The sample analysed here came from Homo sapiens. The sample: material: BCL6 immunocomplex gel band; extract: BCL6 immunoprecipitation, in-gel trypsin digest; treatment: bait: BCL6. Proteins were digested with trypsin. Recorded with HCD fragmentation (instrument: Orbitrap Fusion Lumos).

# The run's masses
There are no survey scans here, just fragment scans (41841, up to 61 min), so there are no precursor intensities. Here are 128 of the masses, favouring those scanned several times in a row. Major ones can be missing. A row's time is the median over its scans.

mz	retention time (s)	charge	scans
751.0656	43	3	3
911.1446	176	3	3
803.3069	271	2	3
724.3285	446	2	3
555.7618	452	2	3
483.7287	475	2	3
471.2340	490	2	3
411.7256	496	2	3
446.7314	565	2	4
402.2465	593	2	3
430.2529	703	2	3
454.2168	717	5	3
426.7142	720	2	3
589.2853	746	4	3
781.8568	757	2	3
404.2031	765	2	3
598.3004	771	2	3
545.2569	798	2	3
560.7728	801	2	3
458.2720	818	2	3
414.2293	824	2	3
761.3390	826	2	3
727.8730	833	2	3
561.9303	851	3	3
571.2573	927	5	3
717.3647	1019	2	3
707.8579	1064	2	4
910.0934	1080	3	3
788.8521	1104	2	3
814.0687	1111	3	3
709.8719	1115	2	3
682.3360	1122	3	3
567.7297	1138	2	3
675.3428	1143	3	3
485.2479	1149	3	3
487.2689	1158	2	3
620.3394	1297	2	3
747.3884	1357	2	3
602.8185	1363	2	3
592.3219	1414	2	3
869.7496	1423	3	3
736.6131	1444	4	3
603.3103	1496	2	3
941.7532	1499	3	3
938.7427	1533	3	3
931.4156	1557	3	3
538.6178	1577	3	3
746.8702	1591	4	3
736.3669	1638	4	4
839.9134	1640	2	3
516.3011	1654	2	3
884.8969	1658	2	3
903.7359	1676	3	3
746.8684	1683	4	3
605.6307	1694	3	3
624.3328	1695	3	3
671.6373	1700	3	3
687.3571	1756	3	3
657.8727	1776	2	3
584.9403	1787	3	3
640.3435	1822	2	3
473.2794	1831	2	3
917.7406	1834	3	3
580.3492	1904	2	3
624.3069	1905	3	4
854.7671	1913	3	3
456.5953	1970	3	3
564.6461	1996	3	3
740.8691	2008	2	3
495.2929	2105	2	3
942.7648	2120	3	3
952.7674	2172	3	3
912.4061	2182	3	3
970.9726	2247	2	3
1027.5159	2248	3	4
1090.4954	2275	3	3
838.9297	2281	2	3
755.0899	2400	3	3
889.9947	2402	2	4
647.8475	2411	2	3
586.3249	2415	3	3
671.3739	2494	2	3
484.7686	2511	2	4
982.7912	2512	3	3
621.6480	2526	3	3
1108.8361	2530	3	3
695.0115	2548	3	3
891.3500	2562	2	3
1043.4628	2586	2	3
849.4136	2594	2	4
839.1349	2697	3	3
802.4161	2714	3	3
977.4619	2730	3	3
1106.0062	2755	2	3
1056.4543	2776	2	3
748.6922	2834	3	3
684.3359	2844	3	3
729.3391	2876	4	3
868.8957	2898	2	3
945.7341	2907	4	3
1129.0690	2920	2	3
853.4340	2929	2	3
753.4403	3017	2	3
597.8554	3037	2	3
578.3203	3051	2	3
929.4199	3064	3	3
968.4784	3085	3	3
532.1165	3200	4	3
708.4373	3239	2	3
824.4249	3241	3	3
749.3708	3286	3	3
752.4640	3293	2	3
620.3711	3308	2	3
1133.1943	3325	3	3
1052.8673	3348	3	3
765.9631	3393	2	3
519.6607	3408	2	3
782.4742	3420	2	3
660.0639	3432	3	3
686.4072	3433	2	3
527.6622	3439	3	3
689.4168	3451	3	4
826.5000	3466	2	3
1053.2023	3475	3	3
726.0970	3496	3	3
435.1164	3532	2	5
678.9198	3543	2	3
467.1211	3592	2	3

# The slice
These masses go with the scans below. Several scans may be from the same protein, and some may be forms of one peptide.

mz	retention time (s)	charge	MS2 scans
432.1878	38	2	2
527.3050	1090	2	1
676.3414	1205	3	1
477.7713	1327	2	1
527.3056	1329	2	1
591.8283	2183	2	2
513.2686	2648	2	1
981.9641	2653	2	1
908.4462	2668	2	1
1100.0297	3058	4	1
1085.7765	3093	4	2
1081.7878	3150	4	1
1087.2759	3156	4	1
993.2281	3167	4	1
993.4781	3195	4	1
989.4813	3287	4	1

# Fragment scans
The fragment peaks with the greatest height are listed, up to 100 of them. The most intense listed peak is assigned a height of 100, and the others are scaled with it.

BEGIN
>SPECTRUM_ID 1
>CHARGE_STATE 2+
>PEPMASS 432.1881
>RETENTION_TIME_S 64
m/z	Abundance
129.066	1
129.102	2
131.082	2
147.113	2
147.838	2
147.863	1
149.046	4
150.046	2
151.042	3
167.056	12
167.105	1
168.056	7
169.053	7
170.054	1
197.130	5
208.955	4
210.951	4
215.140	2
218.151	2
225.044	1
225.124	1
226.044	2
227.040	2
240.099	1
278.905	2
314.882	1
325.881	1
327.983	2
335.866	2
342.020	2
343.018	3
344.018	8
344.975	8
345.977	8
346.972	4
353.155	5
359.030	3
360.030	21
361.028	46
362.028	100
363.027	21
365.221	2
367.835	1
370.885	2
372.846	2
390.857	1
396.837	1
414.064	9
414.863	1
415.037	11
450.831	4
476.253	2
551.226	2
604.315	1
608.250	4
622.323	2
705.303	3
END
Best candidate: SAPGC(+57.02)ESR, probability 90%
Source protein: B-cell lymphoma 6 protein (BCL6, P41182)
Peaks accounted for:
* 131.082 = a2
* 353.155 = y6++
* 551.226 = y4
* 608.250 = y5
* 705.303 = y6

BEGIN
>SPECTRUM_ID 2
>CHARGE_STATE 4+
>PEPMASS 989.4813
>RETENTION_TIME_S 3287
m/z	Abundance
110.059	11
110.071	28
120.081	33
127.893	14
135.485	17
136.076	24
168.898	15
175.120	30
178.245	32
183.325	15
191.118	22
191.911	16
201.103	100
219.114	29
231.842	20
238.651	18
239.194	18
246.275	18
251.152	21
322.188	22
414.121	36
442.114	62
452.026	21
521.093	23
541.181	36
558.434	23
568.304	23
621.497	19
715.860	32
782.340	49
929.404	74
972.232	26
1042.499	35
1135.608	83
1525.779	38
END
Best candidate: AFAPSLYSGLSTPPASYSMYSHLPVSSLLFSDEEFR selected as M+1, probability 60%; alternatively something unlisted, probability 40%
Source protein: B-cell lymphoma 6 protein (BCL6, P41182), if the peptide is right
Peaks accounted for:
* 110.071 = imm(H)
* 120.081 = imm(F)
* 136.076 = imm(Y)
* 175.120 = y1
* 191.118 = a2
* 201.103 = b2-H2O
* 219.114 = b2
* 251.152 = int(HL)
* 322.188 = y2
* 782.340 = y6
* 929.404 = y7
* 1042.499 = y8
* 1525.779 = y13

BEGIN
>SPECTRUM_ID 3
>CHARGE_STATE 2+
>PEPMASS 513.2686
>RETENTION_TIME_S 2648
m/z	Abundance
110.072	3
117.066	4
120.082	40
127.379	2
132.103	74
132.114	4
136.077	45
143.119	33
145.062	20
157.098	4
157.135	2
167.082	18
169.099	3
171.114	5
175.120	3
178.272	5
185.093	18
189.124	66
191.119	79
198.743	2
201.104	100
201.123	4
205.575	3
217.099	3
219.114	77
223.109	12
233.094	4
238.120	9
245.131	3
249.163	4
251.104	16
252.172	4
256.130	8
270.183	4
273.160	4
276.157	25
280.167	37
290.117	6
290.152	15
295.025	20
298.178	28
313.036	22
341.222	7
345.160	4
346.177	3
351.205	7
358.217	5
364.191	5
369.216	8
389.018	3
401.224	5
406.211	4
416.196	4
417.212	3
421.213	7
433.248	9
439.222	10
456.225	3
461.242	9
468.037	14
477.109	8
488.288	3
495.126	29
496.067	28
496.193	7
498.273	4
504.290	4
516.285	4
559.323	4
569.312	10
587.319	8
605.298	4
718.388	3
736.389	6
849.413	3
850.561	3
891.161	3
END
Best candidate: AFAPSLYSGL, probability 99%
Source protein: B-cell lymphoma 6 protein (BCL6, P41182)
Peaks accounted for:
* 117.066 = int(SG-CO)
* 120.082 = imm(F)
* 132.103 = y1
* 136.077 = imm(Y)
* 145.062 = int(SG)
* 157.098 = int(PS-CO)
* 167.082 = int(PS-H2O)
* 169.099 = int(AP)
* 171.114 = y2-H2O
* 185.093 = int(PS)
* 189.124 = y2
* 191.119 = a2
* 201.104 = b2-H2O
* 201.123 = int(SL)
* 219.114 = b2
* 223.109 = int(YS-CO)
* 233.094 = int(YS-H2O)
* 238.120 = int(APS-H2O)
* 251.104 = int(YS)
* 256.130 = int(APS)
* 276.157 = y3
* 280.167 = int(PSL-H2O)
* 290.152 = b3
* 298.178 = int(PSL)
* 346.177 = int(SLY-H2O)
* 364.191 = int(SLY)
* 369.216 = int(APSL)
* 421.213 = y4-H2O
* 439.222 = y4
* 456.225 = b5-H2O
* 461.242 = int(PSLY)
* 569.312 = b6-H2O
* 587.319 = b6
* 605.298 = int(PSLYSG)
* 718.388 = y7-H2O
* 736.389 = y7

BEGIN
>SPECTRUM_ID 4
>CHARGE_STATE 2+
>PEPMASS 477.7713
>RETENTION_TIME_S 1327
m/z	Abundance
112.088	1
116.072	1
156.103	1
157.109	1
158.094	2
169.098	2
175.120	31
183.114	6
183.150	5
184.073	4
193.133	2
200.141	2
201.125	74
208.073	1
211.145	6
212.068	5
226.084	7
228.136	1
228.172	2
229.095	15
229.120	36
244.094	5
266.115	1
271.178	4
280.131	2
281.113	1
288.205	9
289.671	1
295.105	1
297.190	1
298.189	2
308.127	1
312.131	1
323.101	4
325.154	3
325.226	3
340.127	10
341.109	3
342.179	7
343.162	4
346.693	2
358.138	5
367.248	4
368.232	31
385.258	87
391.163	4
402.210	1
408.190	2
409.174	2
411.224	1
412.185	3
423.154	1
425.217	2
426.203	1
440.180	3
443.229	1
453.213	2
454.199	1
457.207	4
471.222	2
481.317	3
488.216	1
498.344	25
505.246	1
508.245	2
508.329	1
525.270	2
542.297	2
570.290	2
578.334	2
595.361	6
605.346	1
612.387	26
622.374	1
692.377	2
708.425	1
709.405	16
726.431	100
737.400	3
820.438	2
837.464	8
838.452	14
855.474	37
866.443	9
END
Best candidate: VENNLPLR, probability 99%
Source protein: B-cell lymphoma 6 protein (BCL6, P41182)
Peaks accounted for:
* 112.088 = imm(R-NH3)
* 157.109 = y1-H2O
* 158.094 = y1-NH3
* 175.120 = y1
* 183.150 = int(LP-CO)
* 200.141 = int(NL-CO)
* 201.125 = a2
* 211.145 = int(LP)
* 226.084 = int(EN-H2O)
* 228.136 = int(NL)
* 229.095 = int(NN)
* 229.120 = b2
* 244.094 = int(EN)
* 271.178 = y2-NH3
* 288.205 = y2
* 325.154 = b3-H2O
* 340.127 = int(ENN-H2O)
* 342.179 = int(NNL)
* 343.162 = b3
* 358.138 = int(ENN)
* 367.248 = y3-H2O
* 368.232 = y3-NH3
* 385.258 = y3
* 440.180 = b4-NH3
* 457.207 = b4
* 471.222 = int(ENNL)
* 481.317 = y4-NH3
* 498.344 = y4
* 542.297 = a5
* 570.290 = b5
* 595.361 = y5-NH3
* 612.387 = y5
* 709.405 = y6-NH3
* 726.431 = y6
* 837.464 = y7-H2O
* 838.452 = y7-NH3
* 855.474 = y7

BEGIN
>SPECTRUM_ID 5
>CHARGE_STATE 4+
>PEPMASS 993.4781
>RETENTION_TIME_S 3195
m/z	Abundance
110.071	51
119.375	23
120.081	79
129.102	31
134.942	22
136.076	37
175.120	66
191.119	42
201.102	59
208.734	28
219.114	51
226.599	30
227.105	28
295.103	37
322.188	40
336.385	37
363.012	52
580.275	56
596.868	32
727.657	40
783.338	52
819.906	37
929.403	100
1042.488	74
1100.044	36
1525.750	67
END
Best candidate: AFAPSLYSGLSTPPASYSM(+15.99)YSHLPVSSLLFSDEEFR selected as M+1, probability 55%; alternatively something unlisted, probability 45%
Source protein: B-cell lymphoma 6 protein (BCL6, P41182), if the peptide is right
Peaks accounted for:
* 110.071 = imm(H)
* 120.081 = imm(F)
* 136.076 = imm(Y)
* 175.120 = y1
* 191.119 = a2
* 201.102 = b2-H2O
* 219.114 = b2
* 322.188 = y2
* 580.275 = y4
* 929.403 = y7
* 1042.488 = y8
* 1525.750 = y13

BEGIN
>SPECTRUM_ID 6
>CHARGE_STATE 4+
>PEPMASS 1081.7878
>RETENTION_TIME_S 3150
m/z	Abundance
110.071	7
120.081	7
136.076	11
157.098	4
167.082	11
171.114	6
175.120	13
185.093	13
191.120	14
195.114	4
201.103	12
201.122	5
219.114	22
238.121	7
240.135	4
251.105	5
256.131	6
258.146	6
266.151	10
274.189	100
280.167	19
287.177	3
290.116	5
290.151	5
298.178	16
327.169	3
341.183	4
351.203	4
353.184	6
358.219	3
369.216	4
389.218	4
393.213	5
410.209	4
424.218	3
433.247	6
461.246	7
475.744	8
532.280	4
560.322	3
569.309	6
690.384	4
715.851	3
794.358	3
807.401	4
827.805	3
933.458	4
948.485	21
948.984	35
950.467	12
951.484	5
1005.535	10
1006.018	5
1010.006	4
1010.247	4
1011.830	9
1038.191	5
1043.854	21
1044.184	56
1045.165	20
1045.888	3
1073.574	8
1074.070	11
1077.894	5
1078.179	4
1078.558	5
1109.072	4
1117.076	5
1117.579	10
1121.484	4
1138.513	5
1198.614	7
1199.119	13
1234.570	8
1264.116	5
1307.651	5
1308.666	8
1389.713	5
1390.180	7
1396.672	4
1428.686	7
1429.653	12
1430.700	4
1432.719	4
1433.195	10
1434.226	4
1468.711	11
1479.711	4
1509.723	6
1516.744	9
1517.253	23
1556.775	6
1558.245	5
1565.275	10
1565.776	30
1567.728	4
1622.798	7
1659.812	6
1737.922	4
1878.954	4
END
Best candidate: AFAPSLYSGLSTPPASYSMYSHLPVSSLLFSDEEFRDVR, probability 90%
Source protein: B-cell lymphoma 6 protein (BCL6, P41182)
Peaks accounted for:
* 110.071 = imm(H)
* 120.081 = imm(F)
* 136.076 = imm(Y)
* 175.120 = y1
* 191.120 = a2
* 195.114 = y3++
* 201.103 = b2-H2O
* 219.114 = b2
* 238.121 = int(APS-H2O)
* 240.135 = int(SGL-H2O)
* 256.131 = int(APS)
* 258.146 = int(SGL)
* 266.151 = int(PPA)
* 274.189 = y2
* 280.167 = int(PSL-H2O)
* 290.151 = b3
* 298.178 = int(PSL)
* 353.184 = int(PPAS)
* 369.216 = int(APSL)
* 389.218 = y3
* 461.246 = int(PSLY)
* 475.744 = y7++
* 569.309 = b6-H2O
* 933.458 = y7-NH3
* 948.485 = y16++
* 948.984 = y16++ isotope
* 950.467 = y7
* 1043.854 = y27+++
* 1044.184 = y27+++ isotope
* 1073.574 = y18++
* 1074.070 = y18++ isotope
* 1117.076 = y19++
* 1117.579 = y19++ isotope
* 1198.614 = y20++
* 1199.119 = y20++ isotope
* 1264.116 = y21++
* 1307.651 = y22++
* 1389.713 = b14
* 1432.719 = y24++
* 1516.744 = y26++
* 1517.253 = y26++ isotope
* 1556.775 = y27-NH3++
* 1565.275 = y27++
* 1565.776 = y27++ isotope
* 1878.954 = y16-NH3

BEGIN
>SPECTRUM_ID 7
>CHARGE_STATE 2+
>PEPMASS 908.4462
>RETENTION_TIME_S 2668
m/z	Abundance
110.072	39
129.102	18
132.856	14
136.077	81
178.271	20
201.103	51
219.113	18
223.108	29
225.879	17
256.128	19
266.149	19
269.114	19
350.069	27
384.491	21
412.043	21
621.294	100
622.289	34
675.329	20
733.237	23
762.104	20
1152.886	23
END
Best candidate: AFAPSLYSGLSTPPASYS, probability 60%; alternatively something unlisted, probability 40%
Source protein: B-cell lymphoma 6 protein (BCL6, P41182), if the peptide is right
Peaks accounted for:
* 136.077 = imm(Y)
* 201.103 = b2-H2O
* 219.113 = b2
* 256.128 = int(APS)
* 266.149 = int(PPA)
* 269.114 = y2
* 621.294 = y6

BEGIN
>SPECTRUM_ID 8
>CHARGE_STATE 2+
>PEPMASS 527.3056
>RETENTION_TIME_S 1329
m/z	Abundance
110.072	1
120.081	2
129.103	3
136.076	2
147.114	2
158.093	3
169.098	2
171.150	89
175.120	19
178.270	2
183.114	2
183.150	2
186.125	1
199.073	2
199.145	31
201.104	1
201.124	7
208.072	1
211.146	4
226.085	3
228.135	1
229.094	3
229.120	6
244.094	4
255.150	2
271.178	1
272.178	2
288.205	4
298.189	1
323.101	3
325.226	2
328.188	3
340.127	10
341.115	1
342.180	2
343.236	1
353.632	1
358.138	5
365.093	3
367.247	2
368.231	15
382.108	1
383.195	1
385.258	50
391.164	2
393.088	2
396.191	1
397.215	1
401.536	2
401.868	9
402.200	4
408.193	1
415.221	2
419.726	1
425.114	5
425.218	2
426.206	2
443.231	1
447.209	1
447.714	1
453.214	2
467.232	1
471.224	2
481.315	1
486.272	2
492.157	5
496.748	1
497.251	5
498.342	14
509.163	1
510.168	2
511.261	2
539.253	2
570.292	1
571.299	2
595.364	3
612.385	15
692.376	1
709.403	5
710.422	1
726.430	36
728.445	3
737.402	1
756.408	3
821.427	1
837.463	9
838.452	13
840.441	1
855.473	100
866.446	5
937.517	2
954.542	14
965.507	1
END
Relative to scan 4, this peptide measures about 99.07 Da heavier. Recurring here: scan 4's y1, y2, y3, y4, y5, y6 and y7. Shifted by that mass: that scan's b2 to 328.188 (b3 here).
Best candidate: VVENNLPLR, probability 99%
Source protein: B-cell lymphoma 6 protein (BCL6, P41182)
Peaks accounted for:
* 158.093 = y1-NH3
* 171.150 = a2
* 175.120 = y1
* 183.150 = int(LP-CO)
* 199.145 = b2
* 201.124 = int(VE-CO)
* 211.146 = int(LP)
* 226.085 = int(EN-H2O)
* 228.135 = int(NL)
* 229.094 = int(NN)
* 229.120 = int(VE)
* 244.094 = int(EN)
* 271.178 = y2-NH3
* 288.205 = y2
* 328.188 = b3
* 340.127 = int(ENN-H2O)
* 342.180 = int(NNL)
* 358.138 = int(ENN)
* 367.247 = y3-H2O
* 368.231 = y3-NH3
* 385.258 = y3
* 419.726 = y7-NH3++
* 471.224 = int(ENNL)
* 481.315 = y4-NH3
* 498.342 = y4
* 539.253 = b5-NH3
* 595.364 = y5-NH3
* 612.385 = y5
* 709.403 = y6-NH3
* 726.430 = y6
* 837.463 = y7-H2O
* 838.452 = y7-NH3
* 855.473 = y7
* 937.517 = y8-NH3
* 954.542 = y8

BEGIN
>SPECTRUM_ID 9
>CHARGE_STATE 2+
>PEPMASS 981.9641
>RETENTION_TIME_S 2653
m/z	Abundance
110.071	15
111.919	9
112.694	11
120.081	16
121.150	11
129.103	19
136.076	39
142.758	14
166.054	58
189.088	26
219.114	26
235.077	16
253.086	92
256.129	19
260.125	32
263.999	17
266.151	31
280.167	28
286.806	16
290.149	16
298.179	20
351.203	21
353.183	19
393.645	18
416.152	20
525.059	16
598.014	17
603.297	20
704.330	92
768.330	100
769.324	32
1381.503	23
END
Best candidate: AFAPSLYSGLSTPPASYSM(+15.99), probability 85%; alternatively something unlisted, probability 15%
Source protein: B-cell lymphoma 6 protein (BCL6, P41182)
Peaks accounted for:
* 120.081 = imm(F)
* 136.076 = imm(Y)
* 166.054 = y1
* 189.088 = y2-CH4SO
* 219.114 = b2
* 235.077 = y2-H2O
* 253.086 = y2
* 256.129 = int(APS)
* 266.151 = int(PPA)
* 280.167 = int(PSL-H2O)
* 290.149 = b3
* 298.179 = int(PSL)
* 353.183 = int(PPAS)
* 416.152 = y3
* 704.330 = y7-CH4SO
* 768.330 = y7

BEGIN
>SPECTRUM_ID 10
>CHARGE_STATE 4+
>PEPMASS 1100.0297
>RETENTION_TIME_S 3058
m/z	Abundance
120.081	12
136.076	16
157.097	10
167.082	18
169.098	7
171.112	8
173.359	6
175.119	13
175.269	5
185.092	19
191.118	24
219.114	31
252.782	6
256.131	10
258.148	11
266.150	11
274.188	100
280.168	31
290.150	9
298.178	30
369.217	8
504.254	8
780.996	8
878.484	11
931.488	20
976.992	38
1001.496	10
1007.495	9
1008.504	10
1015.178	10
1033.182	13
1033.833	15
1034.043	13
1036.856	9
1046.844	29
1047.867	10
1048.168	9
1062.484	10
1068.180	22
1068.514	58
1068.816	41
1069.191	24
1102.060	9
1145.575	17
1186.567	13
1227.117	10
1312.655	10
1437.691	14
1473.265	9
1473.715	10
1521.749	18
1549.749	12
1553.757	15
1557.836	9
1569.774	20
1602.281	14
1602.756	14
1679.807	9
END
Best candidate: AFAPSLYSGLSTPPASYSM(+15.99)YSHLPVSSLLFSDE(+57.02)EFRDVR, probability 15%; alternatively AFAPSLYSGLSTPPASYSM(+15.99)YSHLPVSSLLFSDEE(+57.02)FRDVR, probability 15%; alternatively AFAPSLYSGLSTPPASYSM(+15.99)YSHLPVSSLLFSDEEFRD(+57.02)VR, probability 10%; alternatively something unlisted, probability 60%
Same sequence; the site is what is uncertain.
Source protein: B-cell lymphoma 6 protein (BCL6, P41182), if the peptide is right
Peaks accounted for (best match):
* 120.081 = imm(F)
* 136.076 = imm(Y)
* 175.119 = y1
* 191.118 = a2
* 219.114 = b2
* 256.131 = int(APS)
* 258.148 = int(SGL)
* 266.150 = int(PPA)
* 274.188 = y2
* 280.168 = int(PSL-H2O)
* 290.150 = b3
* 298.178 = int(PSL)
* 369.217 = int(APSL)
* 504.254 = y7++
* 976.992 = y16++
* 1007.495 = y7
* 1008.504 = y7 isotope
* 1068.180 = y27+++
* 1068.514 = y27+++ isotope
* 1102.060 = y18++
* 1145.575 = y19++
* 1227.117 = y20++

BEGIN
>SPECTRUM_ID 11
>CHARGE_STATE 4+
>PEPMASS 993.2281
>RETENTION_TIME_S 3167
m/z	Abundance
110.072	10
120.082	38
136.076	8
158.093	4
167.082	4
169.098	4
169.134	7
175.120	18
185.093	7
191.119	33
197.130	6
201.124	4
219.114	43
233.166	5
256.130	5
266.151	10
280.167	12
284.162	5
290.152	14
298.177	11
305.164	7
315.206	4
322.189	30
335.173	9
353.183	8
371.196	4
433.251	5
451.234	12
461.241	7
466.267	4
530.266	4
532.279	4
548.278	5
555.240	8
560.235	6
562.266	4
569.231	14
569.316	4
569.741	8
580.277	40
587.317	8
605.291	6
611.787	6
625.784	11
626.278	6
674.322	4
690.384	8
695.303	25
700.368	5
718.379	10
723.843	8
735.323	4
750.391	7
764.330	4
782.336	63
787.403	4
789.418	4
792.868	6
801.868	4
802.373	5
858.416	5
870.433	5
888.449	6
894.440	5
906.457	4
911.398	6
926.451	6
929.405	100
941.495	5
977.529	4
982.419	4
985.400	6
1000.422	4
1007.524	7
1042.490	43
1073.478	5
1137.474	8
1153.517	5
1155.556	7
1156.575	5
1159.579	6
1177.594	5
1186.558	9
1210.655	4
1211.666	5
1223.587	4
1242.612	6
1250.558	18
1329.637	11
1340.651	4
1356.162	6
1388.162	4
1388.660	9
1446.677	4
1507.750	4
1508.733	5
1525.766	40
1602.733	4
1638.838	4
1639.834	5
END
Compared with scan 6, the neutral mass is about 354.24 Da lighter. The peaks in common include scan 6's b2, b3 and y1. Moved by the same mass, divided by the ion's charge: scan 6's y27++ to 1388.162 (y24++ here).
Best candidate: AFAPSLYSGLSTPPASYSM(+15.99)YSHLPVSSLLFSDEEFR, probability 99%
Source protein: B-cell lymphoma 6 protein (BCL6, P41182)
Peaks accounted for:
* 110.072 = imm(H)
* 120.082 = imm(F)
* 136.076 = imm(Y)
* 158.093 = y1-NH3
* 167.082 = int(PS-H2O)
* 169.098 = int(AP)
* 169.134 = int(PV-CO)
* 175.120 = y1
* 185.093 = int(PS)
* 191.119 = a2
* 197.130 = int(PV)
* 201.124 = int(SL)
* 219.114 = b2
* 256.130 = int(APS)
* 266.151 = int(PPA)
* 280.167 = int(PSL-H2O)
* 284.162 = int(PVS)
* 290.152 = b3
* 298.177 = int(PSL)
* 305.164 = y2-NH3
* 322.189 = y2
* 353.183 = int(PPAS)
* 371.196 = int(PVSS)
* 451.234 = y3
* 461.241 = int(PSLY)
* 548.278 = int(PSLYS)
* 562.266 = y4-H2O
* 569.316 = b6-H2O
* 580.277 = y4
* 587.317 = b6
* 695.303 = y5
* 750.391 = b7
* 764.330 = y6-H2O
* 782.336 = y6
* 888.449 = y15++
* 894.440 = b9
* 911.398 = y7-H2O
* 929.405 = y7
* 1007.524 = b10
* 1042.490 = y8
* 1177.594 = b12-H2O
* 1242.612 = y10
* 1329.637 = y11
* 1356.162 = y24-CH4SO++
* 1388.162 = y24++
* 1388.660 = y24++ isotope
* 1507.750 = y13-H2O
* 1508.733 = y13-NH3
* 1525.766 = y13
* 1638.838 = y14
* 1639.834 = y14 isotope

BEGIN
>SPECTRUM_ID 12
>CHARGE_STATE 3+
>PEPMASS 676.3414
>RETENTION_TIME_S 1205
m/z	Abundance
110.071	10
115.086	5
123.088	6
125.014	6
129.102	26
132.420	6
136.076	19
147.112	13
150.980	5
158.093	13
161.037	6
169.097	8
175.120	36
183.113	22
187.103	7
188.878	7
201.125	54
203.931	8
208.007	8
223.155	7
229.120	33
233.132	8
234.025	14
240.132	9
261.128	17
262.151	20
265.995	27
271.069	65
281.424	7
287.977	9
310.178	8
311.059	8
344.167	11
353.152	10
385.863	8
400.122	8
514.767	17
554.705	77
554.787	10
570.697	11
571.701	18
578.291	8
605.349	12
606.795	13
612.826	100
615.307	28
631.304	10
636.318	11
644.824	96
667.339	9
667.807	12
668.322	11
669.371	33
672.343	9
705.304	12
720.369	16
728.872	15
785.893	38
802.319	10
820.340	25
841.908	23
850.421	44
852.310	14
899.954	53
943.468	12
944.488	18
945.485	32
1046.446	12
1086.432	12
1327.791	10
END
Best candidate: EVVENNLPLRSAPGC(+57.02)ESR, probability 90%
Source protein: B-cell lymphoma 6 protein (BCL6, P41182)
Peaks accounted for:
* 158.093 = y1-NH3
* 175.120 = y1
* 201.125 = a2
* 229.120 = b2
* 262.151 = y2
* 310.178 = b3-H2O
* 353.152 = y6++
* 606.795 = y11-NH3++
* 615.307 = y11++
* 705.304 = y6
* 720.369 = y13-NH3++
* 728.872 = y13++
* 785.893 = y14++
* 841.908 = y15-NH3++
* 850.421 = y15++
* 899.954 = y16++

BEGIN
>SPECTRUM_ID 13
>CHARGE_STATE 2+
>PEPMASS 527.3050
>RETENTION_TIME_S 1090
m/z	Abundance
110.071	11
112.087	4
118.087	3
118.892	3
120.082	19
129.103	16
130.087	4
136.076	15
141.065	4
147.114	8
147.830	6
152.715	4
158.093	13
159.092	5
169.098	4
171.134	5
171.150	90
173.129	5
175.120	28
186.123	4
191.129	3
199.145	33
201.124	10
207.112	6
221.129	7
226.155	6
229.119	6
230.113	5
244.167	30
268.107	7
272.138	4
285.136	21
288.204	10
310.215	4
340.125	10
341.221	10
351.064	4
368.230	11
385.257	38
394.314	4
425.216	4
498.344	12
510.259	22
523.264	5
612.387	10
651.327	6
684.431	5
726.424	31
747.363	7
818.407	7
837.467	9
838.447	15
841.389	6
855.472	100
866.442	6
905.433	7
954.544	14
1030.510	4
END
Same precursor as scan 8, but 4 min earlier. Recurring here: scan 8's y1, y2, y3, y4, y5, y6, y7 and y8.
Best candidate: VVENNLPLR, probability 99%
Source protein: B-cell lymphoma 6 protein (BCL6, P41182)
Peaks accounted for:
* 112.087 = imm(R-NH3)
* 158.093 = y1-NH3
* 171.150 = a2
* 175.120 = y1
* 199.145 = b2
* 201.124 = int(VE-CO)
* 229.119 = int(VE)
* 288.204 = y2
* 368.230 = y3-NH3
* 385.257 = y3
* 498.344 = y4
* 612.387 = y5
* 726.424 = y6
* 837.467 = y7-H2O
* 838.447 = y7-NH3
* 855.472 = y7
* 954.544 = y8

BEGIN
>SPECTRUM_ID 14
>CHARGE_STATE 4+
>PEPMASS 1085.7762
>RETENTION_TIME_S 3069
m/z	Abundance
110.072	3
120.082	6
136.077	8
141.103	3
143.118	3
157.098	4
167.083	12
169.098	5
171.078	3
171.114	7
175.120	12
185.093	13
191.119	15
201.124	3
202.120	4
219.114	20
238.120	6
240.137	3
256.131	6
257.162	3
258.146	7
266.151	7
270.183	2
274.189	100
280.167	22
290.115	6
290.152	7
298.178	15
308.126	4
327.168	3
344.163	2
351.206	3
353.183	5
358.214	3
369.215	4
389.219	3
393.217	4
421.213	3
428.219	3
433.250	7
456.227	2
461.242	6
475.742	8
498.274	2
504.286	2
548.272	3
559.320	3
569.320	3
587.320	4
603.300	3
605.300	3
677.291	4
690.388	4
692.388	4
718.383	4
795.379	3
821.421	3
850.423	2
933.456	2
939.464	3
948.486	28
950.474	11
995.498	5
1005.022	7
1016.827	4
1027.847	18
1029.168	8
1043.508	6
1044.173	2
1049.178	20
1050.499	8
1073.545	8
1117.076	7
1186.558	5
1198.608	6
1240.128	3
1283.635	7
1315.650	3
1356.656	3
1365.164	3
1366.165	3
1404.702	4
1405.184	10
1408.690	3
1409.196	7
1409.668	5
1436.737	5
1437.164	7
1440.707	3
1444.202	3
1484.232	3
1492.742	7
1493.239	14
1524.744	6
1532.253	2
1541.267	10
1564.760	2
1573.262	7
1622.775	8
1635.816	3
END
Compared with scan 6, the neutral mass is about 15.95 Da heavier. Shared peaks include scan 6's y1, y2, y3, y7, y7++, y16++, y19++ and y20++. Moved by the same mass, divided by the ion's charge: that scan's y22++ to 1315.650, y26++ to 1524.744, y27++ to 1573.262, y27+++ to 1049.178.
Best candidate: AFAPSLYSGLSTPPASYSM(+15.99)YSHLPVSSLLFSDEEFRDVR, probability 99%
Source protein: B-cell lymphoma 6 protein (BCL6, P41182)
Peaks accounted for:
* 110.072 = imm(H)
* 120.082 = imm(F)
* 136.077 = imm(Y)
* 141.103 = int(AP-CO)
* 143.118 = int(GL-CO)
* 157.098 = int(PS-CO)
* 167.083 = int(PS-H2O)
* 169.098 = int(AP)
* 171.114 = int(GL)
* 175.120 = y1
* 185.093 = int(PS)
* 191.119 = a2
* 201.124 = int(SL)
* 219.114 = b2
* 238.120 = int(APS-H2O)
* 240.137 = int(SGL-H2O)
* 256.131 = int(APS)
* 257.162 = y2-NH3
* 258.146 = int(SGL)
* 266.151 = int(PPA)
* 274.189 = y2
* 280.167 = int(PSL-H2O)
* 290.115 = int(YSG-H2O)
* 290.152 = b3
* 298.178 = int(PSL)
* 308.126 = int(YSG)
* 353.183 = int(PPAS)
* 369.215 = int(APSL)
* 389.219 = y3
* 421.213 = int(LYSG)
* 456.227 = b5-H2O
* 461.242 = int(PSLY)
* 475.742 = y7++
* 548.272 = int(PSLYS)
* 587.320 = b6
* 605.300 = int(PSLYSG)
* 692.388 = y5
* 850.423 = y14++
* 933.456 = y7-NH3
* 948.486 = y16++
* 950.474 = y7
* 1005.022 = y17++
* 1016.827 = y26+++
* 1049.178 = y27+++
* 1117.076 = y19++
* 1198.608 = y20++
* 1283.635 = y22-CH4SO++
* 1315.650 = y22++
* 1492.742 = y26-CH4SO++
* 1493.239 = y26-CH4SO++ isotope
* 1524.744 = y26++
* 1541.267 = y27-CH4SO++
* 1564.760 = y27-NH3++
* 1573.262 = y27++

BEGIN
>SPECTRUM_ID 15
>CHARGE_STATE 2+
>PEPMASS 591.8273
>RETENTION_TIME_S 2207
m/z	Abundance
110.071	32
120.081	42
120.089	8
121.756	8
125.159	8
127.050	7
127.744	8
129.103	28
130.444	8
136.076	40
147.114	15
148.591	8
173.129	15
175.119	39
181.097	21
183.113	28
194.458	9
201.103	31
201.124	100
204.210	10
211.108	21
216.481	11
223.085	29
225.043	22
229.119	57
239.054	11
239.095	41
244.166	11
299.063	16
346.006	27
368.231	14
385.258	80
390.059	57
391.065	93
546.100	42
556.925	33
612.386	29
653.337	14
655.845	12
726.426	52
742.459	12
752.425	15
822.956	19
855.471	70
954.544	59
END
Against scan 8, the neutral mass is about 129.04 Da heavier. Shared peaks include scan 8's y1, y3, y5, y6, y7 and y8.
Best candidate: EVVENNLPLR, probability 99%
Source protein: B-cell lymphoma 6 protein (BCL6, P41182)
Peaks accounted for:
* 175.119 = y1
* 201.124 = a2
* 211.108 = b2-H2O
* 229.119 = b2
* 368.231 = y3-NH3
* 385.258 = y3
* 612.386 = y5
* 726.426 = y6
* 855.471 = y7
* 954.544 = y8

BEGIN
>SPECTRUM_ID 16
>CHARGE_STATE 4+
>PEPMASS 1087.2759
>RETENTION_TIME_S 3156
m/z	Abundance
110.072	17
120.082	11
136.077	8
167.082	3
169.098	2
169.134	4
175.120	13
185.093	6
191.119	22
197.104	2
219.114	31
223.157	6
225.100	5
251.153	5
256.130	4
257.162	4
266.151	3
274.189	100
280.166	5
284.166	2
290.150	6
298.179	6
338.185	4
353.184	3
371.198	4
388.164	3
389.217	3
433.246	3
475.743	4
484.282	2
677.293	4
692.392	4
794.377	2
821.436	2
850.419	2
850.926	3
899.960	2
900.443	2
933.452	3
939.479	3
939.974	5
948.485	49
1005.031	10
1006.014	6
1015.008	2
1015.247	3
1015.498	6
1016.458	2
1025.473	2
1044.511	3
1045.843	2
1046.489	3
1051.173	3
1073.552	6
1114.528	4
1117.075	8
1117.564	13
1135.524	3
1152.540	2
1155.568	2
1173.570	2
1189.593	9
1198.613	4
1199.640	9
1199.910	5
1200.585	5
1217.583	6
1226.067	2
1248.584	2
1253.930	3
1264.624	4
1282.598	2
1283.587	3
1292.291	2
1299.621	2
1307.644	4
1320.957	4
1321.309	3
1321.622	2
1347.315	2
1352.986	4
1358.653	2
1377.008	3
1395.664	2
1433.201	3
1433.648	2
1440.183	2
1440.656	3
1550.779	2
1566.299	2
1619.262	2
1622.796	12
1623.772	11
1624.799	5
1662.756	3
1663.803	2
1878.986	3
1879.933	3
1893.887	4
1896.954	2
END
Best candidate: unknown

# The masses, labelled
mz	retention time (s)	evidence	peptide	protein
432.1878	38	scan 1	SAPGC(+57.02)ESR	BCL6
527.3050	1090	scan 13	VVENNLPLR	BCL6
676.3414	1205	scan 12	EVVENNLPLRSAPGC(+57.02)ESR	BCL6
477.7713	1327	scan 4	VENNLPLR	BCL6
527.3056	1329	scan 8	VVENNLPLR	BCL6
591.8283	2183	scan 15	EVVENNLPLR	BCL6
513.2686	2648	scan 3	AFAPSLYSGL	BCL6
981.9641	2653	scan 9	AFAPSLYSGLSTPPASYSM(+15.99)	BCL6
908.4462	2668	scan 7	AFAPSLYSGLSTPPASYS (uncertain)	BCL6, if the peptide is right
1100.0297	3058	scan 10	AFAPSLYSGLSTPPASYSM(+15.99)YSHLPVSSLLFSDE(+57.02)EFRDVR (only a guess)	BCL6, if the peptide is right
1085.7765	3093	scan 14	AFAPSLYSGLSTPPASYSM(+15.99)YSHLPVSSLLFSDEEFRDVR	BCL6
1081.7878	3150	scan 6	AFAPSLYSGLSTPPASYSMYSHLPVSSLLFSDEEFRDVR	BCL6
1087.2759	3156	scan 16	unassigned	-
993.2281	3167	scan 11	AFAPSLYSGLSTPPASYSM(+15.99)YSHLPVSSLLFSDEEFR	BCL6
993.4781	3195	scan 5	AFAPSLYSGLSTPPASYSM(+15.99)YSHLPVSSLLFSDEEFR selected as M+1 (uncertain)	BCL6, if the peptide is right
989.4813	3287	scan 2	AFAPSLYSGLSTPPASYSMYSHLPVSSLLFSDEEFR selected as M+1 (uncertain)	BCL6, if the peptide is right

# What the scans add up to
- Scans 1, 3, 4, 6, 8, 9, 11, 12, 13, 14 and 15: 9 peptides of B-cell lymphoma 6 protein (BCL6, P41182). These scans cover residues 161-217 of its 706 residues. Scans 2, 5, 7 and 10 may belong here too.